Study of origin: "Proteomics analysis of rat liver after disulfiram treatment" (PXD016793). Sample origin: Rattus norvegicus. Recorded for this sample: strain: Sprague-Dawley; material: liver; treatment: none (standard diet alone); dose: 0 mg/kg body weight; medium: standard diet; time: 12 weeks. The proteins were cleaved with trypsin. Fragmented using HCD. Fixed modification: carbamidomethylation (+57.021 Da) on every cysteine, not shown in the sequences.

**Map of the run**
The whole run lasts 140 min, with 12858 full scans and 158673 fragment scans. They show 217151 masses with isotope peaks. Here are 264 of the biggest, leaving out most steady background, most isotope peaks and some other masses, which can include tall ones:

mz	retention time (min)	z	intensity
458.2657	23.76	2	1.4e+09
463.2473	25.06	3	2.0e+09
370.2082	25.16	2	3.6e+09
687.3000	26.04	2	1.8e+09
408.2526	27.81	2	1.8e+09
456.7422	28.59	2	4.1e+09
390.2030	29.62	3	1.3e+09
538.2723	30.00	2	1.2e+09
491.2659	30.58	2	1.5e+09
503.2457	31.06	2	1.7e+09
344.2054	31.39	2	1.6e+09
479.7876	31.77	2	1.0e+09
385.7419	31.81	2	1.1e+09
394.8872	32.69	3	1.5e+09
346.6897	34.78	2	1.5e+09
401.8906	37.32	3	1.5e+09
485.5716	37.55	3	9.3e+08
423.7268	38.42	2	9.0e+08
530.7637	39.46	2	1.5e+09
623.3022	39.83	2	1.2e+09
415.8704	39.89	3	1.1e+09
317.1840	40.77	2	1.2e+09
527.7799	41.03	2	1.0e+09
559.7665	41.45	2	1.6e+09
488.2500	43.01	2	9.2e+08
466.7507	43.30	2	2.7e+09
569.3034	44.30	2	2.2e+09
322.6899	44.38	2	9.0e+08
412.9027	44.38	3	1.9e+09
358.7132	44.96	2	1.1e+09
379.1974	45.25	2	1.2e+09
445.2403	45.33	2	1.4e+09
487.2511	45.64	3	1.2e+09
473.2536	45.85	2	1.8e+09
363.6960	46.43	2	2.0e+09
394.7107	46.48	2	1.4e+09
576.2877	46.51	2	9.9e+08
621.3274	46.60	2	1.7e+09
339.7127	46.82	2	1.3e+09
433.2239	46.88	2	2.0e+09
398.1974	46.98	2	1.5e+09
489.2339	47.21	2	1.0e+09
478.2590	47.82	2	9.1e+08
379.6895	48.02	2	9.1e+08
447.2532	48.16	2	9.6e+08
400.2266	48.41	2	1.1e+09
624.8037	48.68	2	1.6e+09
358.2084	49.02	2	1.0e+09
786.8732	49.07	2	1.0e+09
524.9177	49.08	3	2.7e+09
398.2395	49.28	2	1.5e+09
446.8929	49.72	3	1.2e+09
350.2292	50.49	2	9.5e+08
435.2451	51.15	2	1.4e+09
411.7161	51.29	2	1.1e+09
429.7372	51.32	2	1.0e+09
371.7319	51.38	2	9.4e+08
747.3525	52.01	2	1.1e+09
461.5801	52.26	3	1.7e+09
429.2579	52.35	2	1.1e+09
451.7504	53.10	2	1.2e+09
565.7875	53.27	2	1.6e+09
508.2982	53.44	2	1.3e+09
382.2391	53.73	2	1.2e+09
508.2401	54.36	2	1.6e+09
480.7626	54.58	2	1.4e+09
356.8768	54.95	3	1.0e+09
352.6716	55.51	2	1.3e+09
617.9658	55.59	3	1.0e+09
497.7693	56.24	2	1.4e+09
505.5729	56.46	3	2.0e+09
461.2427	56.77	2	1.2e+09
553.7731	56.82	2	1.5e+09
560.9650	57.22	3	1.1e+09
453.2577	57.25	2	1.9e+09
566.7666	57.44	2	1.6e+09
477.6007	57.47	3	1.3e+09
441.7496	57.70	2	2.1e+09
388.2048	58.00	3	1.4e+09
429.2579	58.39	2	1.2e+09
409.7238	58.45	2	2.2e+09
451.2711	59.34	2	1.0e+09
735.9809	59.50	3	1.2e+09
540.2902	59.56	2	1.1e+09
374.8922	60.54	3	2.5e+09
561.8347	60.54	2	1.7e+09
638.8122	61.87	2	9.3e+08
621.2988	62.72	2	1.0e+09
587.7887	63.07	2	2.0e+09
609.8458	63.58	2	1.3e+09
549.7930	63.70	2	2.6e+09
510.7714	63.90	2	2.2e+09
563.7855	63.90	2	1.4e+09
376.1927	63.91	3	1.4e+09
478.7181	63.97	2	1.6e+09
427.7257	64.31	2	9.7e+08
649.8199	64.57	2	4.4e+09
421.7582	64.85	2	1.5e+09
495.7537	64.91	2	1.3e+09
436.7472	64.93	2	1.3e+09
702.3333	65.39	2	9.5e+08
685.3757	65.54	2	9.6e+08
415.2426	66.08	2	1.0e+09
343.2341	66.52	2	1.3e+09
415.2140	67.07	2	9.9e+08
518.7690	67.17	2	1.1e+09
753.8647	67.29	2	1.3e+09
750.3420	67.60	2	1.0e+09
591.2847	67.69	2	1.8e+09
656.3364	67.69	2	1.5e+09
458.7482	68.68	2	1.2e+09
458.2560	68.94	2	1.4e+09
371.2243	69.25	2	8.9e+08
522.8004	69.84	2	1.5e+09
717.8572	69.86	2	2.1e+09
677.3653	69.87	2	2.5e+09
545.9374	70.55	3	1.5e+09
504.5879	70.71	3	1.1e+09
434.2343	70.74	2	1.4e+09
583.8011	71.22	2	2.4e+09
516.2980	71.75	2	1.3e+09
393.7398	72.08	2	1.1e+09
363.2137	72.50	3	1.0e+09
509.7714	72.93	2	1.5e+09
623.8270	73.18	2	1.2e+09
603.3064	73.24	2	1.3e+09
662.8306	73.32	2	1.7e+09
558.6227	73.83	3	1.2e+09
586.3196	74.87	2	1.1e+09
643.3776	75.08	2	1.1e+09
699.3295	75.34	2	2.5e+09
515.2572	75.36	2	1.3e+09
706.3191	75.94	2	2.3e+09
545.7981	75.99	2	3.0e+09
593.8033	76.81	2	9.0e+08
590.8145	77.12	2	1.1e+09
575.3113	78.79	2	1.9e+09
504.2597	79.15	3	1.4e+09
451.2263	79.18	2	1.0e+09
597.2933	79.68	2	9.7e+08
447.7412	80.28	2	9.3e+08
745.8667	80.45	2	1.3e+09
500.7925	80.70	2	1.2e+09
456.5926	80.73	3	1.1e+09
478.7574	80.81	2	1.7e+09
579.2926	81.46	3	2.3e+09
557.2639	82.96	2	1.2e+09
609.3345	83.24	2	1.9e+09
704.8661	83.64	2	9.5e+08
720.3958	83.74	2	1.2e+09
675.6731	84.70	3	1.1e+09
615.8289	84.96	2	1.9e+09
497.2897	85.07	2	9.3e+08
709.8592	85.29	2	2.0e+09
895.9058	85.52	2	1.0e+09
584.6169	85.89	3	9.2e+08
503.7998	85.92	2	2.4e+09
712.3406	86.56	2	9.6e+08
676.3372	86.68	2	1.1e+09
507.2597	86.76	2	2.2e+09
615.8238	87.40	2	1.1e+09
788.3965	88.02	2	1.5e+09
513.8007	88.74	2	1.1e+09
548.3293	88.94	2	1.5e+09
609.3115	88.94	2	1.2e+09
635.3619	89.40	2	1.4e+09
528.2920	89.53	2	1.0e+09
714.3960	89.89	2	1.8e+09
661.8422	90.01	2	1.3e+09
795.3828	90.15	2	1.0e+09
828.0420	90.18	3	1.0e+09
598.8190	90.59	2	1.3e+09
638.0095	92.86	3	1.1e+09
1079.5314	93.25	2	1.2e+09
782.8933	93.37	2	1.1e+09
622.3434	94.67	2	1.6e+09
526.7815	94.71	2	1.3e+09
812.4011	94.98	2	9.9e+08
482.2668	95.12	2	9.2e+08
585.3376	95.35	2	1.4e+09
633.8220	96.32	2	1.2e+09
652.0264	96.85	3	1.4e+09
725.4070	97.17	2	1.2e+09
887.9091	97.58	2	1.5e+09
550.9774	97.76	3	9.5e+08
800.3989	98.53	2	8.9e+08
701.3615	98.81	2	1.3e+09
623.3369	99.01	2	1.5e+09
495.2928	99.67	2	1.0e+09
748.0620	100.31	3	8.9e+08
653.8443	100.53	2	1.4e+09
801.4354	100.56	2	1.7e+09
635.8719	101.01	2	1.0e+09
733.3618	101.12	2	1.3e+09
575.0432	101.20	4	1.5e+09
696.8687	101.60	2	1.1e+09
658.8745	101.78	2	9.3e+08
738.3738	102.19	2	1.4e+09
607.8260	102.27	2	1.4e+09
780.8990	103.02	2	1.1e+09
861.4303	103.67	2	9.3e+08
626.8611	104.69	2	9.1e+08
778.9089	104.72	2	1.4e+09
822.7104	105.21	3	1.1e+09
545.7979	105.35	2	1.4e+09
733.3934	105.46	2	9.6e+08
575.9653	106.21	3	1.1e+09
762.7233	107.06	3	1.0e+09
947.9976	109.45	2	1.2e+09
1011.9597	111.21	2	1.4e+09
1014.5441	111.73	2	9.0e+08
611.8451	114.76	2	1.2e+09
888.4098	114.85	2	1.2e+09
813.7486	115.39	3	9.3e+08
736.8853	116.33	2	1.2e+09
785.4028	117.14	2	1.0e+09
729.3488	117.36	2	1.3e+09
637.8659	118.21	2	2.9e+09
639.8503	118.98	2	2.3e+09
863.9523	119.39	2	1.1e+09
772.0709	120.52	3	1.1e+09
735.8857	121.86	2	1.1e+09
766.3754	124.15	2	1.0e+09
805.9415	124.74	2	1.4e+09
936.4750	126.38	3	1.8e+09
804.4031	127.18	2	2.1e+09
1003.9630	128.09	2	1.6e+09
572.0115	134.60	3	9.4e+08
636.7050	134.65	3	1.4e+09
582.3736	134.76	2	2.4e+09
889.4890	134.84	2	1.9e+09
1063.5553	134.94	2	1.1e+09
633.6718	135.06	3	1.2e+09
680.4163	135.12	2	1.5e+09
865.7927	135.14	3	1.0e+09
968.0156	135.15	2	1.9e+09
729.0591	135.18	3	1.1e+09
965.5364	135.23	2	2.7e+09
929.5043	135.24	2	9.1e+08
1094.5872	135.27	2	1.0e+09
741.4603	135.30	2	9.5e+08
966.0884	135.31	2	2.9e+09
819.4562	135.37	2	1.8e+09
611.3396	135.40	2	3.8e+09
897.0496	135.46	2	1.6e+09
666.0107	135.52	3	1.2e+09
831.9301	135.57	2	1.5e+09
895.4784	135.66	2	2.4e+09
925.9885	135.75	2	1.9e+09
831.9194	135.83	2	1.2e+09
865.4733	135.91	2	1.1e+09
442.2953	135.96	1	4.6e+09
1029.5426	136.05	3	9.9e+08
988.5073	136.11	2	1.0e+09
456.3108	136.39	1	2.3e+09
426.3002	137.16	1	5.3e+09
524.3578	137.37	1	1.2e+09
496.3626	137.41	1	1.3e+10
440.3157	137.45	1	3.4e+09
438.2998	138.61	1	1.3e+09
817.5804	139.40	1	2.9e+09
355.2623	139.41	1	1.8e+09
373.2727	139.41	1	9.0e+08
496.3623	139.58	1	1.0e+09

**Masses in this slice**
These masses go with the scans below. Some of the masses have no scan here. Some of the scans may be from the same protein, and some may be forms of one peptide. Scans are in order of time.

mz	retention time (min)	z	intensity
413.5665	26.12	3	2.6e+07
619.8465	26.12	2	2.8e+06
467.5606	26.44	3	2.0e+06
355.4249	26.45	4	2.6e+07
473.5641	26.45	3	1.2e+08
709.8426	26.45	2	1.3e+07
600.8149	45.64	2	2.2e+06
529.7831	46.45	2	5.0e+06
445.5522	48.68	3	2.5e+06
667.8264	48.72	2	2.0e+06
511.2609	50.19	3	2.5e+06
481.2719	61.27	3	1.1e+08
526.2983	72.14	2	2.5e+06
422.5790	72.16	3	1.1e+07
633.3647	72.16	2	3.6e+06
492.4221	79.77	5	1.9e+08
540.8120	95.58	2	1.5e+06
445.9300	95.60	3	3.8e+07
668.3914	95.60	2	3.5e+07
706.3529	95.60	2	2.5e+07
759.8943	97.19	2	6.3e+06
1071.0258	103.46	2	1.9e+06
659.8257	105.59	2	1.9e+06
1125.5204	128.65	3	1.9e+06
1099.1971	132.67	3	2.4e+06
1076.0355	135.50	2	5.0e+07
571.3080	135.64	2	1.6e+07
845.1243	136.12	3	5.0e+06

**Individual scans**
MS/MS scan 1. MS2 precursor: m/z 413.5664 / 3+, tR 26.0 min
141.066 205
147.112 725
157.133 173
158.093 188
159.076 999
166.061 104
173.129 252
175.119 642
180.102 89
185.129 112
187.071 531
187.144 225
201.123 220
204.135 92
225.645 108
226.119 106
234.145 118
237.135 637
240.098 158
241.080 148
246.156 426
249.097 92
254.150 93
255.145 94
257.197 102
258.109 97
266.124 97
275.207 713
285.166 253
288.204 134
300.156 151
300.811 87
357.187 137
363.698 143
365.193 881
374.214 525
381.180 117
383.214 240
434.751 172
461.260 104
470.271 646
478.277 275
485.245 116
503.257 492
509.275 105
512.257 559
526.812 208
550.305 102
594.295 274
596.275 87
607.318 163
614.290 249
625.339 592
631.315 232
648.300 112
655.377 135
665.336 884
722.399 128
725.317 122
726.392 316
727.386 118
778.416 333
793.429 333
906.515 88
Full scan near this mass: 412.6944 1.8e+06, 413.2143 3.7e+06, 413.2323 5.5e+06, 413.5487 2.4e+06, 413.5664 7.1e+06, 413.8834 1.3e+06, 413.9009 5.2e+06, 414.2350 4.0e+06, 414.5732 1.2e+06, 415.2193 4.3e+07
Interpretation: DAIAGRPPADKK
Estimated probability: 0.99
Other possibilities: none
From: Atlastin-3 (Atl3, Q0ZHH6)
Assignments:
147.11 → y1 +K
275.21 → y2 +K
655.38 → y6
434.75 → y8^2+ +GR
470.27 → y9^2+ +A
526.81 → y10^2+ +I
187.07 → b2 +DA
300.16 → b3 +I
778.42 → b8
257.20 → y2-18
461.26 → y9-18^2+
159.08 → a2
285.17 → internal AGR

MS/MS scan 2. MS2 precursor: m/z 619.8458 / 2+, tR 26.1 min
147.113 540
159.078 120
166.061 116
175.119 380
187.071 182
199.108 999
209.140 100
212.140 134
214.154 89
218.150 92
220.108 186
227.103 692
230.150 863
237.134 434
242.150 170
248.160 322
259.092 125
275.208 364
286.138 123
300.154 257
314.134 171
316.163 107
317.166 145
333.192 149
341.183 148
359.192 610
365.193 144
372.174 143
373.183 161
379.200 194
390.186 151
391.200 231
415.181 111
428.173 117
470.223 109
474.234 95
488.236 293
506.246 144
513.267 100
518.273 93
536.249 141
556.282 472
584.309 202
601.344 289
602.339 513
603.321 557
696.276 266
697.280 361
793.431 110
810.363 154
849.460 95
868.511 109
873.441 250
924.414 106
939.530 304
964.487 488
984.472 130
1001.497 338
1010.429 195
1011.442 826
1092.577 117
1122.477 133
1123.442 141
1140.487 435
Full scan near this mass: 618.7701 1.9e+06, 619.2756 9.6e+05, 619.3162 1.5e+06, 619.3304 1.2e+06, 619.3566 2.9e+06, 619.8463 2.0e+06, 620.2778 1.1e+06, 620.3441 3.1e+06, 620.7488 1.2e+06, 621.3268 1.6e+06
The same neutral mass as scan 1, at another charge and at about the same time. The peaks in common include scan 1's b2, b3, y1 and y2.
Interpretation: DAIAGRPPADKK
Estimated probability: 0.99
Other possibilities: none
From: Atlastin-3 (Atl3, Q0ZHH6)
Assignments:
147.11 → y1 +K
275.21 → y2 +K
868.51 → y8
939.53 → y9 +A
187.07 → b2 +DA
300.15 → b3 +I
584.31 → b6 +AGR
341.18 → b7^2+ +P
849.46 → b9 +PA
964.49 → b10 +D
1092.58 → b11 +K
474.23 → b10-17^2+
159.08 → a2

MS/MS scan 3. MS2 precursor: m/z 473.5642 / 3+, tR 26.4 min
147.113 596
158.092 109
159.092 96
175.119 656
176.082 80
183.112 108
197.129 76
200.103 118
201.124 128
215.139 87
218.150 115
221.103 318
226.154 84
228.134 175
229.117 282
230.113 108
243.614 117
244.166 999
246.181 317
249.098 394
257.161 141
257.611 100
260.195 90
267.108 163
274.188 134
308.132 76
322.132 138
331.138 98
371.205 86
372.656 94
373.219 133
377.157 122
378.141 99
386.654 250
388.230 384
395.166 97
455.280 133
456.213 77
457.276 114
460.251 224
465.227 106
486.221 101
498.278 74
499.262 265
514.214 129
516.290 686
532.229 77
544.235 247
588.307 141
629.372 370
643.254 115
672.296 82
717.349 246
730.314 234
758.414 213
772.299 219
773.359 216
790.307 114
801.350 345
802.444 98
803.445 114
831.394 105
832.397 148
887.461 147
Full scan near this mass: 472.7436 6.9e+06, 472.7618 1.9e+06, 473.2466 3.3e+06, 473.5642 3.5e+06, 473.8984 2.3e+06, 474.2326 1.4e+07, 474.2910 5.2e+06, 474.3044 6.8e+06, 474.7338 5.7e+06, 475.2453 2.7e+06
Interpretation: EHQHEEIQNVR
Estimated probability: 0.99
Other possibilities: none
From: Atlastin-3 (Atl3, Q0ZHH6)
Assignments:
175.12 → y1 +R
274.19 → y2 +V
388.23 → y3 +N
516.29 → y4 +Q
629.37 → y5 +I
758.41 → y6 +E
887.46 → y7 +E
267.11 → b2 +EH
395.17 → b3 +Q
532.23 → b4 +H
331.14 → b5^2+ +E
790.31 → b6 +E
158.09 → y1-17
257.16 → y2-17
371.21 → y3-17
498.28 → y4-18
499.26 → y4-17
249.10 → b2-18
377.16 → b3-18
378.14 → b3-17
514.21 → b4-18
257.61 → b4-18^2+
643.25 → b5-18
322.13 → b5-18^2+
772.30 → b6-18
386.65 → b6-18^2+

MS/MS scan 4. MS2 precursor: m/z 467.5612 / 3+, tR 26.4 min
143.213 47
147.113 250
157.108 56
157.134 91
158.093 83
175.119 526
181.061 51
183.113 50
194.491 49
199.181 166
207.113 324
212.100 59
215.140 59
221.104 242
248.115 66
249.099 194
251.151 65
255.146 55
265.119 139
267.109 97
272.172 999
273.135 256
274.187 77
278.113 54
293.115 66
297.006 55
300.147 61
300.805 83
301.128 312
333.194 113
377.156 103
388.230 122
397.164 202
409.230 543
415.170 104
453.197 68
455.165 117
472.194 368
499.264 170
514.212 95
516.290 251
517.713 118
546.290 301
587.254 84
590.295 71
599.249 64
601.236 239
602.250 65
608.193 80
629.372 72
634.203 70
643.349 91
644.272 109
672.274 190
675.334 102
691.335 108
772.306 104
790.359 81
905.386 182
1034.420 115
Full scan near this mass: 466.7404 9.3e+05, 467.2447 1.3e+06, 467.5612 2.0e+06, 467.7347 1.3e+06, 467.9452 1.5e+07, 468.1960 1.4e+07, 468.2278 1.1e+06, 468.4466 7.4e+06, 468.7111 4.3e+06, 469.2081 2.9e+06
Interpretation: not identified

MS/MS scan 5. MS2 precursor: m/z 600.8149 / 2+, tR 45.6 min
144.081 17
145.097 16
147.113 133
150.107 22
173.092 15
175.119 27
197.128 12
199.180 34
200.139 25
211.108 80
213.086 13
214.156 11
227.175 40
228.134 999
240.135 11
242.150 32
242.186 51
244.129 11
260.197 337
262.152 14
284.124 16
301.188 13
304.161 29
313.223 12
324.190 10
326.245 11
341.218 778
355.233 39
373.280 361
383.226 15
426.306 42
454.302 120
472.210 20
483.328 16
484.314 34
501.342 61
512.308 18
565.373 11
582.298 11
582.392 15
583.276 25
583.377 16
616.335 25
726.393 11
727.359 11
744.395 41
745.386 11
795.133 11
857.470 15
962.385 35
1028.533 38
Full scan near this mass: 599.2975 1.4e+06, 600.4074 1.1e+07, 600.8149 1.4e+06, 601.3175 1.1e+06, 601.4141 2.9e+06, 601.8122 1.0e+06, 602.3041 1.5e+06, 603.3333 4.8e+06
Interpretation: ATGNLQEVSGPK
Estimated probability: 0.90
Other possibilities: none
From: Oxidation resistance protein 1 (Oxr1, Q4V8B0)
Assignments:
147.11 → y1 +K
301.19 → y3 +GP
616.34 → y6 +EVS
744.40 → y7 +Q
857.47 → y8 +L
1028.53 → y10 +GN
173.09 → b2 +AT
727.36 → y7-17
145.10 → a2

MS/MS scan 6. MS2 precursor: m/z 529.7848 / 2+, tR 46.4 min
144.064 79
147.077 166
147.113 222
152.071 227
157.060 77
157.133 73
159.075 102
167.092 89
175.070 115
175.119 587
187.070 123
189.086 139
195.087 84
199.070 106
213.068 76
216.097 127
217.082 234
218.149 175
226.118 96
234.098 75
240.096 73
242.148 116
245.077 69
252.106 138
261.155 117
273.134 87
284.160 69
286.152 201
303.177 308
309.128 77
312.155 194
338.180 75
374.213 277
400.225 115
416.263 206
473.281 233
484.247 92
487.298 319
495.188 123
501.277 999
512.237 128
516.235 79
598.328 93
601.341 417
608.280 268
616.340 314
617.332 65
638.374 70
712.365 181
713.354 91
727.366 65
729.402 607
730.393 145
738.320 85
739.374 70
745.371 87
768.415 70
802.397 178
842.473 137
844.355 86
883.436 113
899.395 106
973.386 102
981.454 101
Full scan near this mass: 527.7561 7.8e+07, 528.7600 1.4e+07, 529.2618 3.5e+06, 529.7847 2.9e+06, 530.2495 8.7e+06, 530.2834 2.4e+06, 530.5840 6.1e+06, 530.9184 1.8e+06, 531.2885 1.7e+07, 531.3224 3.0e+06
Interpretation: DTIQQVAQR
Estimated probability: 0.99
Other possibilities: none
From: Oxidation resistance protein 1 (Oxr1, Q4V8B0)
Assignments:
175.12 → y1 +R
303.18 → y2 +Q
374.21 → y3 +A
473.28 → y4 +V
601.34 → y5 +Q
729.40 → y6 +Q
842.47 → y7 +I
217.08 → b2 +DT
286.15 → y2-17
712.37 → y6-17
199.07 → b2-18
312.16 → b3-18
189.09 → a2

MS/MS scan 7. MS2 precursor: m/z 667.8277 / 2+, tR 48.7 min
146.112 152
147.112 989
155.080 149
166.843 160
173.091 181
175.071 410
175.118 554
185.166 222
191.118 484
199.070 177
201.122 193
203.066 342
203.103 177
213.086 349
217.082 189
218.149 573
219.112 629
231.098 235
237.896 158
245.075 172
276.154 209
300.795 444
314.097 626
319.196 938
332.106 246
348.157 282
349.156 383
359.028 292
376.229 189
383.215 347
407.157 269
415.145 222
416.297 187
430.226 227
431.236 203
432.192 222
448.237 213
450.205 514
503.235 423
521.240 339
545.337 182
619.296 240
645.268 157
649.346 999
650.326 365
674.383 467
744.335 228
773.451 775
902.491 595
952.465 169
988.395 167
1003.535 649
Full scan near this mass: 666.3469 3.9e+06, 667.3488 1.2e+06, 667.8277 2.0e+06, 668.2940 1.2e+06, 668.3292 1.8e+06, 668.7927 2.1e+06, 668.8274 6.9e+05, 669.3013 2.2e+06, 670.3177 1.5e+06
Interpretation: DSETEVEELRK
Estimated probability: 0.99
Other possibilities: none
From: Oxidation resistance protein 1 (Oxr1, Q4V8B0)
Assignments:
147.11 → y1 +K
416.30 → y3 +LR
545.34 → y4 +E
674.38 → y5 +E
773.45 → y6 +V
902.49 → y7 +E
1003.54 → y8 +T
203.07 → b2 +DS
332.11 → b3 +E
314.10 → b3-18
415.15 → b4-18
175.07 → a2

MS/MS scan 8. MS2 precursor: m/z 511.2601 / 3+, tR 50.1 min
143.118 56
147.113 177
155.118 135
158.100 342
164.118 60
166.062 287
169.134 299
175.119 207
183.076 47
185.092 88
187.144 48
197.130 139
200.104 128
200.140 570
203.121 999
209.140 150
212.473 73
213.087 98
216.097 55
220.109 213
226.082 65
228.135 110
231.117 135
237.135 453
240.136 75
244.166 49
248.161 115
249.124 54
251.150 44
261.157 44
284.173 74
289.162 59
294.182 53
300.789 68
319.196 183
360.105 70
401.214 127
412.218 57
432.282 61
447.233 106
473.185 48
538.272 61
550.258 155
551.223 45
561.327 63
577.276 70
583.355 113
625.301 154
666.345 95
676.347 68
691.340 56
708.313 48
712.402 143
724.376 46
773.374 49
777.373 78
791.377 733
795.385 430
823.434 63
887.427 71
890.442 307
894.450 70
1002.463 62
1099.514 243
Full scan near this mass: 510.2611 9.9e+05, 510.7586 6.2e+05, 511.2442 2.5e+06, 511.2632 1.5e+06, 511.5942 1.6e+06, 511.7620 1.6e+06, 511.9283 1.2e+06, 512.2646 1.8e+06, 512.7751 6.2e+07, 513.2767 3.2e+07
Interpretation: VHPVPDYVSHPER
Estimated probability: 0.99
Other possibilities: none
From: U5 small nuclear ribonucleoprotein TSSC4 (Tssc4, Q5XIB1)
Assignments:
175.12 → y1 +R
401.21 → y3 +PE
538.27 → y4 +H
625.30 → y5 +S
724.38 → y6 +V
887.43 → y7 +Y
1002.46 → y8 +D
1099.51 → y9 +P
550.26 → y9^2+
237.14 → b2 +VH
209.14 → a2

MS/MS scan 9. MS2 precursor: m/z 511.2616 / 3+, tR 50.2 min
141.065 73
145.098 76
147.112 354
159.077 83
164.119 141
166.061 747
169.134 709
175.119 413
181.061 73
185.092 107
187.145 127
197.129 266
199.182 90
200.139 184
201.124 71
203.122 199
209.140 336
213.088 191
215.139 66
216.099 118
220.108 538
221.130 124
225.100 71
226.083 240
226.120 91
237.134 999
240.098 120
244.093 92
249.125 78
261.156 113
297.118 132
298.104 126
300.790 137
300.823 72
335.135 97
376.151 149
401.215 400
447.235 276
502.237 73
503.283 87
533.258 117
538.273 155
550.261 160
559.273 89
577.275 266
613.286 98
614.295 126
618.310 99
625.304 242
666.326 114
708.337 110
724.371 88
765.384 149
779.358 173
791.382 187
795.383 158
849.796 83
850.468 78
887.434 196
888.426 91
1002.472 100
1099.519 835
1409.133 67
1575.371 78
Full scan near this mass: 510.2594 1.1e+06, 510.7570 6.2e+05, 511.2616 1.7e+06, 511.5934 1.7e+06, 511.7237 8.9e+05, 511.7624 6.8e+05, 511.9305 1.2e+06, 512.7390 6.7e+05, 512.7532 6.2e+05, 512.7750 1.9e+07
Same precursor as scan 8 and at about the same time. The peaks in common include scan 8's y3, y4, y5, y6, y7, y8, y9 and y9^2+.
Interpretation: VHPVPDYVSHPER
Estimated probability: 0.99
Other possibilities: none
From: U5 small nuclear ribonucleoprotein TSSC4 (Tssc4, Q5XIB1)
Assignments:
175.12 → y1 +R
401.22 → y3 +PE
538.27 → y4 +H
625.30 → y5 +S
724.37 → y6 +V
887.43 → y7 +Y
1002.47 → y8 +D
1099.52 → y9 +P
550.26 → y9^2+
237.13 → b2 +VH
708.34 → y12-17^2+
209.14 → a2
376.15 → internal PDY

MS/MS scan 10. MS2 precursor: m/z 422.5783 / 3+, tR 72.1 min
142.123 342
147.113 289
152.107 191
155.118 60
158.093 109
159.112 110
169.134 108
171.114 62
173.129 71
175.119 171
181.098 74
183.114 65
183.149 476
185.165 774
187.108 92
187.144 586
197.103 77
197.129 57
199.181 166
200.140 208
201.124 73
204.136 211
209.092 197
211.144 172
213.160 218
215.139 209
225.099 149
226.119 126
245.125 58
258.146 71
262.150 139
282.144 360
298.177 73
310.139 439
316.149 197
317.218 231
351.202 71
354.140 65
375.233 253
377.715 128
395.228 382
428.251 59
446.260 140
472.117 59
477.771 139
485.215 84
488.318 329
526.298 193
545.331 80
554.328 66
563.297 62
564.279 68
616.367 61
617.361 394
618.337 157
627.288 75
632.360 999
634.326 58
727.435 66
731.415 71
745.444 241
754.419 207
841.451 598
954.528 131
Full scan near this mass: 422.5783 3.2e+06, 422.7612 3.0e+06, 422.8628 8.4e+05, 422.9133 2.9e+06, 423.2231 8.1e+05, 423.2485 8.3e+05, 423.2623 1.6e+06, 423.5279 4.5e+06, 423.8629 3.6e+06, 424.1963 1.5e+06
Interpretation: LTPLSHEIISR
Estimated probability: 0.99
Other possibilities: none
From: Eukaryotic translation initiation factor 2 subunit 3, Y-linked (Eif2s3y, C9WPN6)
Assignments:
175.12 → y1 +R
262.15 → y2 +S
375.23 → y3 +I
488.32 → y4 +I
617.36 → y5 +E
754.42 → y6 +H
377.72 → y6^2+
841.45 → y7 +S
954.53 → y8 +L
477.77 → y8^2+
526.30 → y9^2+ +P
351.20 → y9^3+
215.14 → b2 +LT
158.09 → y1-17
245.13 → y2-17
197.13 → b2-18
187.14 → a2
298.18 → internal PLS
354.14 → internal SHE
564.28 → internal PLSHE

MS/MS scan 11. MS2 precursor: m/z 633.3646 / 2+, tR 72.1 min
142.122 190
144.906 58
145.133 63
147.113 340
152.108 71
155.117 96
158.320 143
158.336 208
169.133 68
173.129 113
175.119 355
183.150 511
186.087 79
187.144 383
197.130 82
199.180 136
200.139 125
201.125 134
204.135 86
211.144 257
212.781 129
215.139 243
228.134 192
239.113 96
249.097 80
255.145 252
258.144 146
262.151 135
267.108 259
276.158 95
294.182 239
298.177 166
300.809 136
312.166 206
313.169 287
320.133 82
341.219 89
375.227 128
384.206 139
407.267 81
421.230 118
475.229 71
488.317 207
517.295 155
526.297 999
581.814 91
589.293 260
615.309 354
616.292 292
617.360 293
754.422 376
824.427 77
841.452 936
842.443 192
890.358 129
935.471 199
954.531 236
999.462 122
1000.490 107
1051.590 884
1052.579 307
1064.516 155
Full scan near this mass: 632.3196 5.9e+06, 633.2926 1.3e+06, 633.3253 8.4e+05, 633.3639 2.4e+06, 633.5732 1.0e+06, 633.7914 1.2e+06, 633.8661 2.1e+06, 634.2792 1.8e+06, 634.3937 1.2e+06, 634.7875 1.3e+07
Same neutral mass as scan 10, in a different charge state and at about the same time. Shared peaks include scan 10's y1, y2, y4, y5, y6, y7, y8 and y9^2+.
Interpretation: LTPLSHEIISR
Estimated probability: 0.99
Other possibilities: none
From: Eukaryotic translation initiation factor 2 subunit 3, Y-linked (Eif2s3y, C9WPN6)
Assignments:
175.12 → y1 +R
262.15 → y2 +S
488.32 → y4 +II
617.36 → y5 +E
754.42 → y6 +H
841.45 → y7 +S
421.23 → y7^2+
954.53 → y8 +L
1051.59 → y9 +P
526.30 → y9^2+
215.14 → b2 +LT
824.43 → y7-17
517.30 → y9-18^2+
197.13 → b2-18
294.18 → b3-18
407.27 → b4-18
187.14 → a2
173.13 → internal LS-28
183.15 → internal PL-28
201.13 → internal LS
211.14 → internal PL
239.11 → internal HE-28
249.10 → internal HE-18
267.11 → internal HE
298.18 → internal PLS

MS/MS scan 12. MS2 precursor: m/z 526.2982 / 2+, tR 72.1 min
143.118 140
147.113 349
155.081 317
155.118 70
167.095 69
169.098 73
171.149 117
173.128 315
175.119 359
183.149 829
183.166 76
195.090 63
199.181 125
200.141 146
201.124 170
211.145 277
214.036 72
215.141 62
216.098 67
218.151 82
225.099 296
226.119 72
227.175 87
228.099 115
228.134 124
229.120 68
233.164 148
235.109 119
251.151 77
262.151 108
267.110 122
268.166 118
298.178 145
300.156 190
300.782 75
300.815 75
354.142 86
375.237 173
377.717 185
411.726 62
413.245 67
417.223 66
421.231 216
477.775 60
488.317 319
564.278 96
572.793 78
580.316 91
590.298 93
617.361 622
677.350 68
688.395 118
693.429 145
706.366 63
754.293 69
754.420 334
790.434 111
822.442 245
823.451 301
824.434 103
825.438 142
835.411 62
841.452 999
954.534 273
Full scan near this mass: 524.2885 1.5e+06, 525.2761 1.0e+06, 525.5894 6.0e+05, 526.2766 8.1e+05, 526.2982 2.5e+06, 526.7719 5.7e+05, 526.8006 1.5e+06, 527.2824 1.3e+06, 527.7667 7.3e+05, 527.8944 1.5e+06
Against scan 10, the neutral mass is about 214.13 Da lighter. The two peak together, so the shorter may have broken off the longer in the ion source. The peaks in common include that scan's y3, y4, y5, y6, y6^2+, y7, y8 and y8^2+.
Interpretation: PLSHEIISR
Estimated probability: 0.99
Other possibilities: none
From: Eukaryotic translation initiation factor 2 subunit 3, Y-linked (Eif2s3y, C9WPN6)
Assignments:
175.12 → y1 +R
262.15 → y2 +S
375.24 → y3 +I
488.32 → y4 +I
617.36 → y5 +E
754.42 → y6 +H
377.72 → y6^2+
841.45 → y7 +S
421.23 → y7^2+
954.53 → y8 +L
477.78 → y8^2+
211.15 → b2 +PL
298.18 → b3 +S
564.28 → b5 +HE
677.35 → b6 +I
790.43 → b7 +I
823.45 → y7-18
824.43 → y7-17
417.22 → b4-18
183.15 → a2
173.13 → internal LS-28
199.18 → internal II-28
201.12 → internal LS
225.10 → internal SH
227.18 → internal II
267.11 → internal HE
354.14 → internal SHE

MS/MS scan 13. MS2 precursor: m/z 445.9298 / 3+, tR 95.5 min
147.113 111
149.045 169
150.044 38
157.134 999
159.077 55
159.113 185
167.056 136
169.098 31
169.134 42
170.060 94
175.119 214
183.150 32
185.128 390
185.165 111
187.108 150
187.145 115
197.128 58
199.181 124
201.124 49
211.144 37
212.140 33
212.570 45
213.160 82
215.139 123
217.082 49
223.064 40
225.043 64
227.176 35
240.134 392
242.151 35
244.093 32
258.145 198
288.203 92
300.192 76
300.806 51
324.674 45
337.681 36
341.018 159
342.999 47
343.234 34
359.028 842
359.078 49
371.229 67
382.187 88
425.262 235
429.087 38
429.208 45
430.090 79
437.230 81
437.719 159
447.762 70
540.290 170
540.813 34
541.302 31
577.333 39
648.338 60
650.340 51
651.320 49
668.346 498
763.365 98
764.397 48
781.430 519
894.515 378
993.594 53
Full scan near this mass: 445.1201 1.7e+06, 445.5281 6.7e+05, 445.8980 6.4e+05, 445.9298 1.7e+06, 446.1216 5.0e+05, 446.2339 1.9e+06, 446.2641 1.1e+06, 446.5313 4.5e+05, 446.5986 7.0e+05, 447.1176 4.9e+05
Interpretation: ALASVLLQDHIR
Estimated probability: 0.99
Other possibilities: none
From: Atlastin-3 (Atl3, Q0ZHH6)
Assignments:
175.12 → y1 +R
288.20 → y2 +I
425.26 → y3 +H
540.29 → y4 +D
668.35 → y5 +Q
781.43 → y6 +L
894.52 → y7 +L
447.76 → y7^2+
993.59 → y8 +V
540.81 → y9^2+ +S
185.13 → b2 +AL
650.34 → y5-18
651.32 → y5-17
157.13 → a2
159.08 → internal AS
159.11 → internal SV-28
169.10 → internal SV-18
185.17 → internal VL-28
187.11 → internal SV
199.18 → internal LL-28
213.16 → internal VL
227.18 → internal LL
240.13 → internal ASV-18
242.15 → internal LQ
244.09 → internal QD
258.15 → internal ASV
300.19 → internal SVL
371.23 → internal LASV

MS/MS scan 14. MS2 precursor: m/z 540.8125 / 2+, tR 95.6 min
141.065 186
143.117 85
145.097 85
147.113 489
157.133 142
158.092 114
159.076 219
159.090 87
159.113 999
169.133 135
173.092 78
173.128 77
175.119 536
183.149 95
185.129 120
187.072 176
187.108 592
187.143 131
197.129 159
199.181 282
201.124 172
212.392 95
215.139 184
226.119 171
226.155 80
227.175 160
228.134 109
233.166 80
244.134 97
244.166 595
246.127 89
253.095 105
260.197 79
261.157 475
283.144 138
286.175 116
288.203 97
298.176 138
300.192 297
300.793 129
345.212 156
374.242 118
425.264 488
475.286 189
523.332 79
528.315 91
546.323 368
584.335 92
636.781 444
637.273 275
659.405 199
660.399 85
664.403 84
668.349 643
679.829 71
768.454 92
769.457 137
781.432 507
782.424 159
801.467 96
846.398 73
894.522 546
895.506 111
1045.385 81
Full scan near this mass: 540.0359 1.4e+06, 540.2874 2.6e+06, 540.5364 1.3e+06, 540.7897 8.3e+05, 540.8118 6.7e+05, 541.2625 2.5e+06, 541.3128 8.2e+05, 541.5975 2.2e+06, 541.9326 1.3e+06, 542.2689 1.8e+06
Against scan 13, the neutral mass is about 255.16 Da lighter. The two peak together, so the shorter may have broken off the longer in the ion source. Recurring here: scan 13's y1, y2, y3, y5, y6 and y7.
Interpretation: SVLLQDHIR
Estimated probability: 0.99
Other possibilities: none
From: Atlastin-3 (Atl3, Q0ZHH6)
Assignments:
175.12 → y1 +R
288.20 → y2 +I
425.26 → y3 +H
668.35 → y5 +QD
781.43 → y6 +L
894.52 → y7 +L
187.11 → b2 +SV
300.19 → b3 +L
158.09 → y1-17
159.11 → a2

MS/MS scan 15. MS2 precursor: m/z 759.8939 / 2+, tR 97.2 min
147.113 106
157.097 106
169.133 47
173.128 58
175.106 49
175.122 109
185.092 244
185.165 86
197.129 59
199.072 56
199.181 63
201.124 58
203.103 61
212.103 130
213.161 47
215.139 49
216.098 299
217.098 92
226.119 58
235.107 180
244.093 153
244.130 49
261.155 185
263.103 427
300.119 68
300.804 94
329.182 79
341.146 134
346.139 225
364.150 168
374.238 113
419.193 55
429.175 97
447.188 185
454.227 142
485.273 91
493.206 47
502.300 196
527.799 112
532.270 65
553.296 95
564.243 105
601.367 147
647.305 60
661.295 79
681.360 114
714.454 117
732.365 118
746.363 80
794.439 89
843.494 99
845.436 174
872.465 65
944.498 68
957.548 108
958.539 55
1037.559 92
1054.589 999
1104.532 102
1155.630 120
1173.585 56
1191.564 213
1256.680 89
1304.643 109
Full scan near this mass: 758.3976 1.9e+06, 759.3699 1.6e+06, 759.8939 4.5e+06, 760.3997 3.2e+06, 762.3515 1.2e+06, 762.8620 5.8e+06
Interpretation: FDTTPNELVQLNK
Estimated probability: 0.99
Other possibilities: none
From: Oxidation resistance protein 1 (Oxr1, Q4V8B0)
Assignments:
147.11 → y1 +K
261.16 → y2 +N
374.24 → y3 +L
502.30 → y4 +Q
601.37 → y5 +V
714.45 → y6 +L
843.49 → y7 +E
957.55 → y8 +N
1054.59 → y9 +P
527.80 → y9^2+
1155.63 → y10 +T
1256.68 → y11 +T
263.10 → b2 +FD
364.15 → b3 +T
244.13 → y2-17
485.27 → y4-17
1037.56 → y9-17
346.14 → b3-18
447.19 → b4-18
235.11 → a2
185.09 → internal TT-18
185.17 → internal LV-28
203.10 → internal TT
212.10 → internal PN
213.16 → internal LV
244.09 → internal NE
341.15 → internal PNE
454.23 → internal PNEL
553.30 → internal PNELV
681.36 → internal PNELVQ
Probable second peptide in the scan: SQLSCVVVDDIER/2 at m/z 760.37, with b2 216.10, b3 329.18, y4 532.27, y6 746.36, y7 845.44, y9 1104.53, y10 1191.56

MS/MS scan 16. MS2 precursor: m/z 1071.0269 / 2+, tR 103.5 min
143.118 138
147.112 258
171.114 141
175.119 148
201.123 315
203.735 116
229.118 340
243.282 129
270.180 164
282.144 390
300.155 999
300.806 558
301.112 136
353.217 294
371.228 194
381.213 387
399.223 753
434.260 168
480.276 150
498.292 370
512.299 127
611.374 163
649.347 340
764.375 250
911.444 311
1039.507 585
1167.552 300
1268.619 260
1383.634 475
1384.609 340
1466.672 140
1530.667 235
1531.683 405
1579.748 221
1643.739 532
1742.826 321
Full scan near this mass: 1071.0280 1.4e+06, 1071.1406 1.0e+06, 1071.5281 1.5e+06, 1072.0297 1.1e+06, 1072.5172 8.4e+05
Interpretation: EVAVVLM(ox)DTQGAFDSQSTVK
Estimated probability: 0.99
Other possibilities: none
From: Atlastin-3 (Atl3, Q0ZHH6)
Assignments:
147.11 → y1 +K
434.26 → y4 +STV
649.35 → y6 +SQ
764.38 → y7 +D
911.44 → y8 +F
1039.51 → y10 +GA
1167.55 → y11 +Q
1268.62 → y12 +T
1383.63 → y13 +D
1530.67 → y14 +M(ox)
1643.74 → y15 +L
1742.83 → y16 +V
229.12 → b2 +EV
300.16 → b3 +A
399.22 → b4 +V
498.29 → b5 +V
611.37 → b6 +L
1579.75 → b15
1466.67 → y14-64
282.14 → b3-18
381.21 → b4-18
480.28 → b5-18
201.12 → a2
371.23 → a4
143.12 → internal VA-28
171.11 → internal VA
270.18 → internal VAV
1531.68 → y14 M+1

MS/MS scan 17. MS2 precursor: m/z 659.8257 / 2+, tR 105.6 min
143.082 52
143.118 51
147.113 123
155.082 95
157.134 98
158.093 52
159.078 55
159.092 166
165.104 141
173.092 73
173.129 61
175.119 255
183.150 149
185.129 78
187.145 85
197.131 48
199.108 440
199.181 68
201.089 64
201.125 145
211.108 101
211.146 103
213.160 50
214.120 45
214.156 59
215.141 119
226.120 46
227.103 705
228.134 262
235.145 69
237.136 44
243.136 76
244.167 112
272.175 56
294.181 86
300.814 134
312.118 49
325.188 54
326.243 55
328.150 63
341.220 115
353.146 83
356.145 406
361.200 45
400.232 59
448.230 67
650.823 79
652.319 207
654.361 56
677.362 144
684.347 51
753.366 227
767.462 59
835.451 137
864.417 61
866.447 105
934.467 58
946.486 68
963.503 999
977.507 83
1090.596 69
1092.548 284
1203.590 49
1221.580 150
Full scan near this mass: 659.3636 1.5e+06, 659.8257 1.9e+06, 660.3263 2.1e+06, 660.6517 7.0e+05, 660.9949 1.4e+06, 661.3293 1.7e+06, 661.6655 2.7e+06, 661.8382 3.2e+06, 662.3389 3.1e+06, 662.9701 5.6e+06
Interpretation: PEEPLTGFSWR
Estimated probability: 0.99
Other possibilities: none
From: Atlastin-3 (Atl3, Q0ZHH6)
Assignments:
175.12 → y1 +R
361.20 → y2 +W
448.23 → y3 +S
652.32 → y5 +GF
753.37 → y6 +T
866.45 → y7 +L
963.50 → y8 +P
1092.55 → y9 +E
1221.58 → y10 +E
227.10 → b2 +PE
356.15 → b3 +E
158.09 → y1-17
199.11 → a2
328.15 → a3
650.82 → precursor-18^2+
159.08 → internal TG
183.15 → internal PL-28
211.15 → internal PL
159.09 → imm W

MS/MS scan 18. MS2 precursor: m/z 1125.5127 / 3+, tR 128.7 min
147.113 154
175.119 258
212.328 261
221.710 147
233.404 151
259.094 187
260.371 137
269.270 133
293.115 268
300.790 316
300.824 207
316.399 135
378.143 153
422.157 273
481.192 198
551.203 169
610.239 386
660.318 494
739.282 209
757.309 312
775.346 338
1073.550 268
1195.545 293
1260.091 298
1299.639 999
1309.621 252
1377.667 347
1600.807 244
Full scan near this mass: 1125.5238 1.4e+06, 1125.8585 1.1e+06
Interpretation: STYEEFVEGTGSLEEDTSLPEGLKDWNQGR isolated at M+1
Estimated probability: 0.90
Other possibilities: none
From: AFG3 (ATPase family gene 3)-like 1 (Afg3l1, A0A8I6GMC1)
Assignments:
175.12 → y1 +R
660.32 → y5
775.35 → y6 +D
1073.55 → y9 +GLK
1299.64 → y11 +PE
1600.81 → y14 +TSL
481.19 → b4
610.24 → b5 +E
757.31 → b6 +F
739.28 → b6-18
259.09 → internal EE
293.12 → internal YE
422.16 → internal YEE

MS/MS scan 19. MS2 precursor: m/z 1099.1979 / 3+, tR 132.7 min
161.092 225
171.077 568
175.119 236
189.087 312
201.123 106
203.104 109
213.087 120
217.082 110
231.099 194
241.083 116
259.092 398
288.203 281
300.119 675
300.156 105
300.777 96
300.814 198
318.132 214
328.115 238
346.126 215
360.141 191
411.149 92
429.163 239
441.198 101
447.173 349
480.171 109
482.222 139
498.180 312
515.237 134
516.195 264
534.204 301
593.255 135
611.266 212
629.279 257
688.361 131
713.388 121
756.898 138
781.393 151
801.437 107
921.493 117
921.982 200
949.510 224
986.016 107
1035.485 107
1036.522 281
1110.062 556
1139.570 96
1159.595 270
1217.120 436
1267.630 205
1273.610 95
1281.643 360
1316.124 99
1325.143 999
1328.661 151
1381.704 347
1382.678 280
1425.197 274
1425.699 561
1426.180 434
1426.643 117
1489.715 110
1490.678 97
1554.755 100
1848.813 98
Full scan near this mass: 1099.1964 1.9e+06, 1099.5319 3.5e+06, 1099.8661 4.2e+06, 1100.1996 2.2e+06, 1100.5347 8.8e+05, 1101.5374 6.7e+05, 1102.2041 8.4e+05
Interpretation: STEESLSEDVFTESELSPIREELPSSELR
Estimated probability: 0.99
Other possibilities: none
From: Oxidation resistance protein 1 (Oxr1, Q4V8B0)
Assignments:
175.12 → y1 +R
288.20 → y2 +L
688.36 → y6
801.44 → y7 +L
713.39 → y12^2+
756.90 → y13^2+ +S
921.49 → y16^2+ +SEL
986.02 → y17^2+ +E
1036.52 → y18^2+ +T
1110.06 → y19^2+ +F
1159.60 → y20^2+ +V
1217.12 → y21^2+ +D
1281.64 → y22^2+ +E
1325.14 → y23^2+ +S
1381.70 → y24^2+ +L
1425.20 → y25^2+ +S
1489.72 → y26^2+ +E
189.09 → b2 +ST
318.13 → b3 +E
447.17 → b4 +E
534.20 → b5 +S
1316.12 → y23-18^2+
171.08 → b2-18
300.12 → b3-18
429.16 → b4-18
516.20 → b5-18
629.28 → b6-18
161.09 → a2
201.12 → internal SL
203.10 → internal TE-28
213.09 → internal TE-18
217.08 → internal ES
231.10 → internal TE
241.08 → internal EE-18
259.09 → internal EE
328.12 → internal EES-18
346.13 → internal EES
360.14 → internal TEE
1425.70 → y25^2+ M+1

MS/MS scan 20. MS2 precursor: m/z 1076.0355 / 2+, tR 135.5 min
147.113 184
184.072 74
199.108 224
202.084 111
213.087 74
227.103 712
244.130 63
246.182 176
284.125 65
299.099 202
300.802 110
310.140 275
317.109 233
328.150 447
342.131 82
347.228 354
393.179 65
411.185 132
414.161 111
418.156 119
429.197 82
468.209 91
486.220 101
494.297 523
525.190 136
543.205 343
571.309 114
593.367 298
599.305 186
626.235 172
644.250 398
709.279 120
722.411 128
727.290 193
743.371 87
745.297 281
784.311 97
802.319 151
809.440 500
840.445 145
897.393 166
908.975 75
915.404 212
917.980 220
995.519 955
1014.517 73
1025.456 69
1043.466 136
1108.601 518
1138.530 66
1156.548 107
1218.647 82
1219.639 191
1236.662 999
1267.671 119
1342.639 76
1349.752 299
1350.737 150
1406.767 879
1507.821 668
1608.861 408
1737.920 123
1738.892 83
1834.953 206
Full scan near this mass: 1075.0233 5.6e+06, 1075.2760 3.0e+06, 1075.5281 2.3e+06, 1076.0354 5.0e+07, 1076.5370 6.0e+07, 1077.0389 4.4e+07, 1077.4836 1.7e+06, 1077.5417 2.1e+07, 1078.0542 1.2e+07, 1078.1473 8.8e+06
Interpretation: GGSDPETTGIQIWSEVFTVK
Estimated probability: 0.99
Other possibilities: none
From: Atlastin-3 (Atl3, Q0ZHH6)
Assignments:
147.11 → y1 +K
246.18 → y2 +V
347.23 → y3 +T
494.30 → y4 +F
593.37 → y5 +V
722.41 → y6 +E
809.44 → y7 +S
995.52 → y8 +W
1108.60 → y9 +I
1236.66 → y10 +Q
1349.75 → y11 +I
1406.77 → y12 +G
1507.82 → y13 +T
1608.86 → y14 +T
1737.92 → y15 +E
1834.95 → y16 +P
917.98 → y16^2+
202.08 → b3 +GGS
317.11 → b4 +D
414.16 → b5 +P
543.21 → b6 +E
644.25 → b7 +T
745.30 → b8 +T
802.32 → b9 +G
915.40 → b10 +I
1043.47 → b11 +Q
1156.55 → b12 +I
1342.64 → b13 +W
1218.65 → y10-18
1219.64 → y10-17
908.98 → y16-18^2+
184.07 → b3-18
299.10 → b4-18
525.19 → b6-18
626.24 → b7-18
727.29 → b8-18
784.31 → b9-18
897.39 → b10-18
1025.46 → b11-18
1138.53 → b12-18
199.11 → internal PE-28
213.09 → internal DP
227.10 → internal PE
310.14 → internal PET-18
328.15 → internal PET
342.13 → internal DPE
429.20 → internal PETT
486.22 → internal PETTG
599.31 → internal PETTGI

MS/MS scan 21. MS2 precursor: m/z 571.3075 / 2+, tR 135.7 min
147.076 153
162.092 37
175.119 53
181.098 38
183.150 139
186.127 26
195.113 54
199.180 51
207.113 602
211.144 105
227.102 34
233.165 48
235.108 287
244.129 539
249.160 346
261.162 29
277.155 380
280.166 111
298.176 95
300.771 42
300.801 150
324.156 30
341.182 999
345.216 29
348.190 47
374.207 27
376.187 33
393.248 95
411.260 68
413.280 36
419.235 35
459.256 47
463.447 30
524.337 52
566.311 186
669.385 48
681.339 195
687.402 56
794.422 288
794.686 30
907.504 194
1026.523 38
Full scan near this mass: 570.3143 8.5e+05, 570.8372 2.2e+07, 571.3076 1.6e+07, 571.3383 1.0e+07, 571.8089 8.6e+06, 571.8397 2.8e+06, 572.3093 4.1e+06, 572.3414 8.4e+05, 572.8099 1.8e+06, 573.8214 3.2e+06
Interpretation: SFILDFMLR
Estimated probability: 0.50
Other possibilities: SFLLDFMLR - 0.50
From: Atlastin-3 (Atl3, Q0ZHH6)
Assignments, assuming the first:
175.12 → y1 +R
566.31 → y4 +FML
681.34 → y5 +D
794.42 → y6 +L
907.50 → y7 +I
235.11 → b2 +SF
348.19 → b3 +I
207.11 → a2
376.19 → internal LDF

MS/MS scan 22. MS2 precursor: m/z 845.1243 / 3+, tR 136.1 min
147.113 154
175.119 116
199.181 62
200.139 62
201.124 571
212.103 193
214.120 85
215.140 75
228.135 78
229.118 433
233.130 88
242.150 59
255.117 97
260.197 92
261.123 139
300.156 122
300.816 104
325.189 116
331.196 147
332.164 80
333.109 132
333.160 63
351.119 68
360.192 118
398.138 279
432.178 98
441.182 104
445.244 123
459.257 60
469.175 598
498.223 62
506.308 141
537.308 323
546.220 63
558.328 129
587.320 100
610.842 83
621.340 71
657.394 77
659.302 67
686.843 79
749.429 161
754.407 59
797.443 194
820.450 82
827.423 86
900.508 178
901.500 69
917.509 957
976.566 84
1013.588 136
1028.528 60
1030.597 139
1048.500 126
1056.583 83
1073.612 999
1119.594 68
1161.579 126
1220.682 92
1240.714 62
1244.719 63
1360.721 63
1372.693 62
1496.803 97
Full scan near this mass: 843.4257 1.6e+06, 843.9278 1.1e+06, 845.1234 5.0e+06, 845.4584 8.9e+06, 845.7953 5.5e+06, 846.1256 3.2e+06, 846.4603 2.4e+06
Interpretation: DIASEFKEQLQTLIPYVLNPSK
Estimated probability: 0.99
Other possibilities: none
From: a variant or close relative of Atlastin-3 (Atl3, Q0ZHH6)
Assignments:
147.11 → y1 +K
331.20 → y3 +PS
445.24 → y4 +N
558.33 → y5 +L
657.39 → y6 +V
820.45 → y7 +Y
917.51 → y8 +P
459.26 → y8^2+
1030.60 → y9 +I
1244.72 → y11 +TL
229.12 → b2 +DI
300.16 → b3 +A
1048.50 → b9
1161.58 → b10 +L
214.12 → y4-18^2+
498.22 → b5-18
1372.69 → b12-18
686.84 → b12-18^2+
201.12 → a2
325.19 → internal LNP
360.19 → internal PYV
587.32 → internal PYVLN

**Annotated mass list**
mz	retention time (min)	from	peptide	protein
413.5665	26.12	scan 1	DAIAGRPPADKK	Atl3
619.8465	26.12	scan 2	DAIAGRPPADKK	Atl3
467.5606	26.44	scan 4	not assigned	-
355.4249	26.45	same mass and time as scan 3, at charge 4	EHQHEEIQNVR	Atl3
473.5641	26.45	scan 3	EHQHEEIQNVR	Atl3
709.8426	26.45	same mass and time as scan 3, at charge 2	EHQHEEIQNVR	Atl3
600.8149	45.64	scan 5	ATGNLQEVSGPK	Oxr1
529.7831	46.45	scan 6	DTIQQVAQR	Oxr1
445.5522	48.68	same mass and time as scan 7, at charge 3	DSETEVEELRK	Oxr1
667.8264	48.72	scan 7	DSETEVEELRK	Oxr1
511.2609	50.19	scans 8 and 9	VHPVPDYVSHPER	Tssc4
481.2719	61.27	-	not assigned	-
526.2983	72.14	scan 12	PLSHEIISR	Eif2s3y
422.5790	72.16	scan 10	LTPLSHEIISR	Eif2s3y
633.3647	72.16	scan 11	LTPLSHEIISR	Eif2s3y
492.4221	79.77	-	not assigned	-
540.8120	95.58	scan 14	SVLLQDHIR	Atl3
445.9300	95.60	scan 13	ALASVLLQDHIR	Atl3
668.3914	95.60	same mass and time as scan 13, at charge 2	ALASVLLQDHIR	Atl3
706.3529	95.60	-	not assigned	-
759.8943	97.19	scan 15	FDTTPNELVQLNK	Oxr1
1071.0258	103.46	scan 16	EVAVVLM(ox)DTQGAFDSQSTVK	Atl3
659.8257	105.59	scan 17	PEEPLTGFSWR	Atl3
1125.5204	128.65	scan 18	STYEEFVEGTGSLEEDTSLPEGLKDWNQGR isolated at M+1	Afg3l1
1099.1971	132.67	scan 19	STEESLSEDVFTESELSPIREELPSSELR	Oxr1
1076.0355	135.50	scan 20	GGSDPETTGIQIWSEVFTVK	Atl3
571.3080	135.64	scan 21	SFILDFMLR (I or L uncertain)	Atl3
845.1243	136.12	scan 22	DIASEFKEQLQTLIPYVLNPSK	a variant or close relative of Atl3

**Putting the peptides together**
- Scans 1, 2, 3, 13, 14, 16, 17, 20, 21 and 22: 9 peptides of Atlastin-3 (Atl3, Q0ZHH6) or of its close relatives.
- Scans 5, 6, 7, 15 and 19: 5 peptides of Oxidation resistance protein 1 (Oxr1, Q4V8B0). These scans cover residues 108-120, 323-351, 420-431, 487-497 and 512-520 of its 839 residues.
- Scans 10, 11 and 12: 2 peptides of Eukaryotic translation initiation factor 2 subunit 3, Y-linked (Eif2s3y, C9WPN6). These scans cover residues 28-38 of its 472 residues.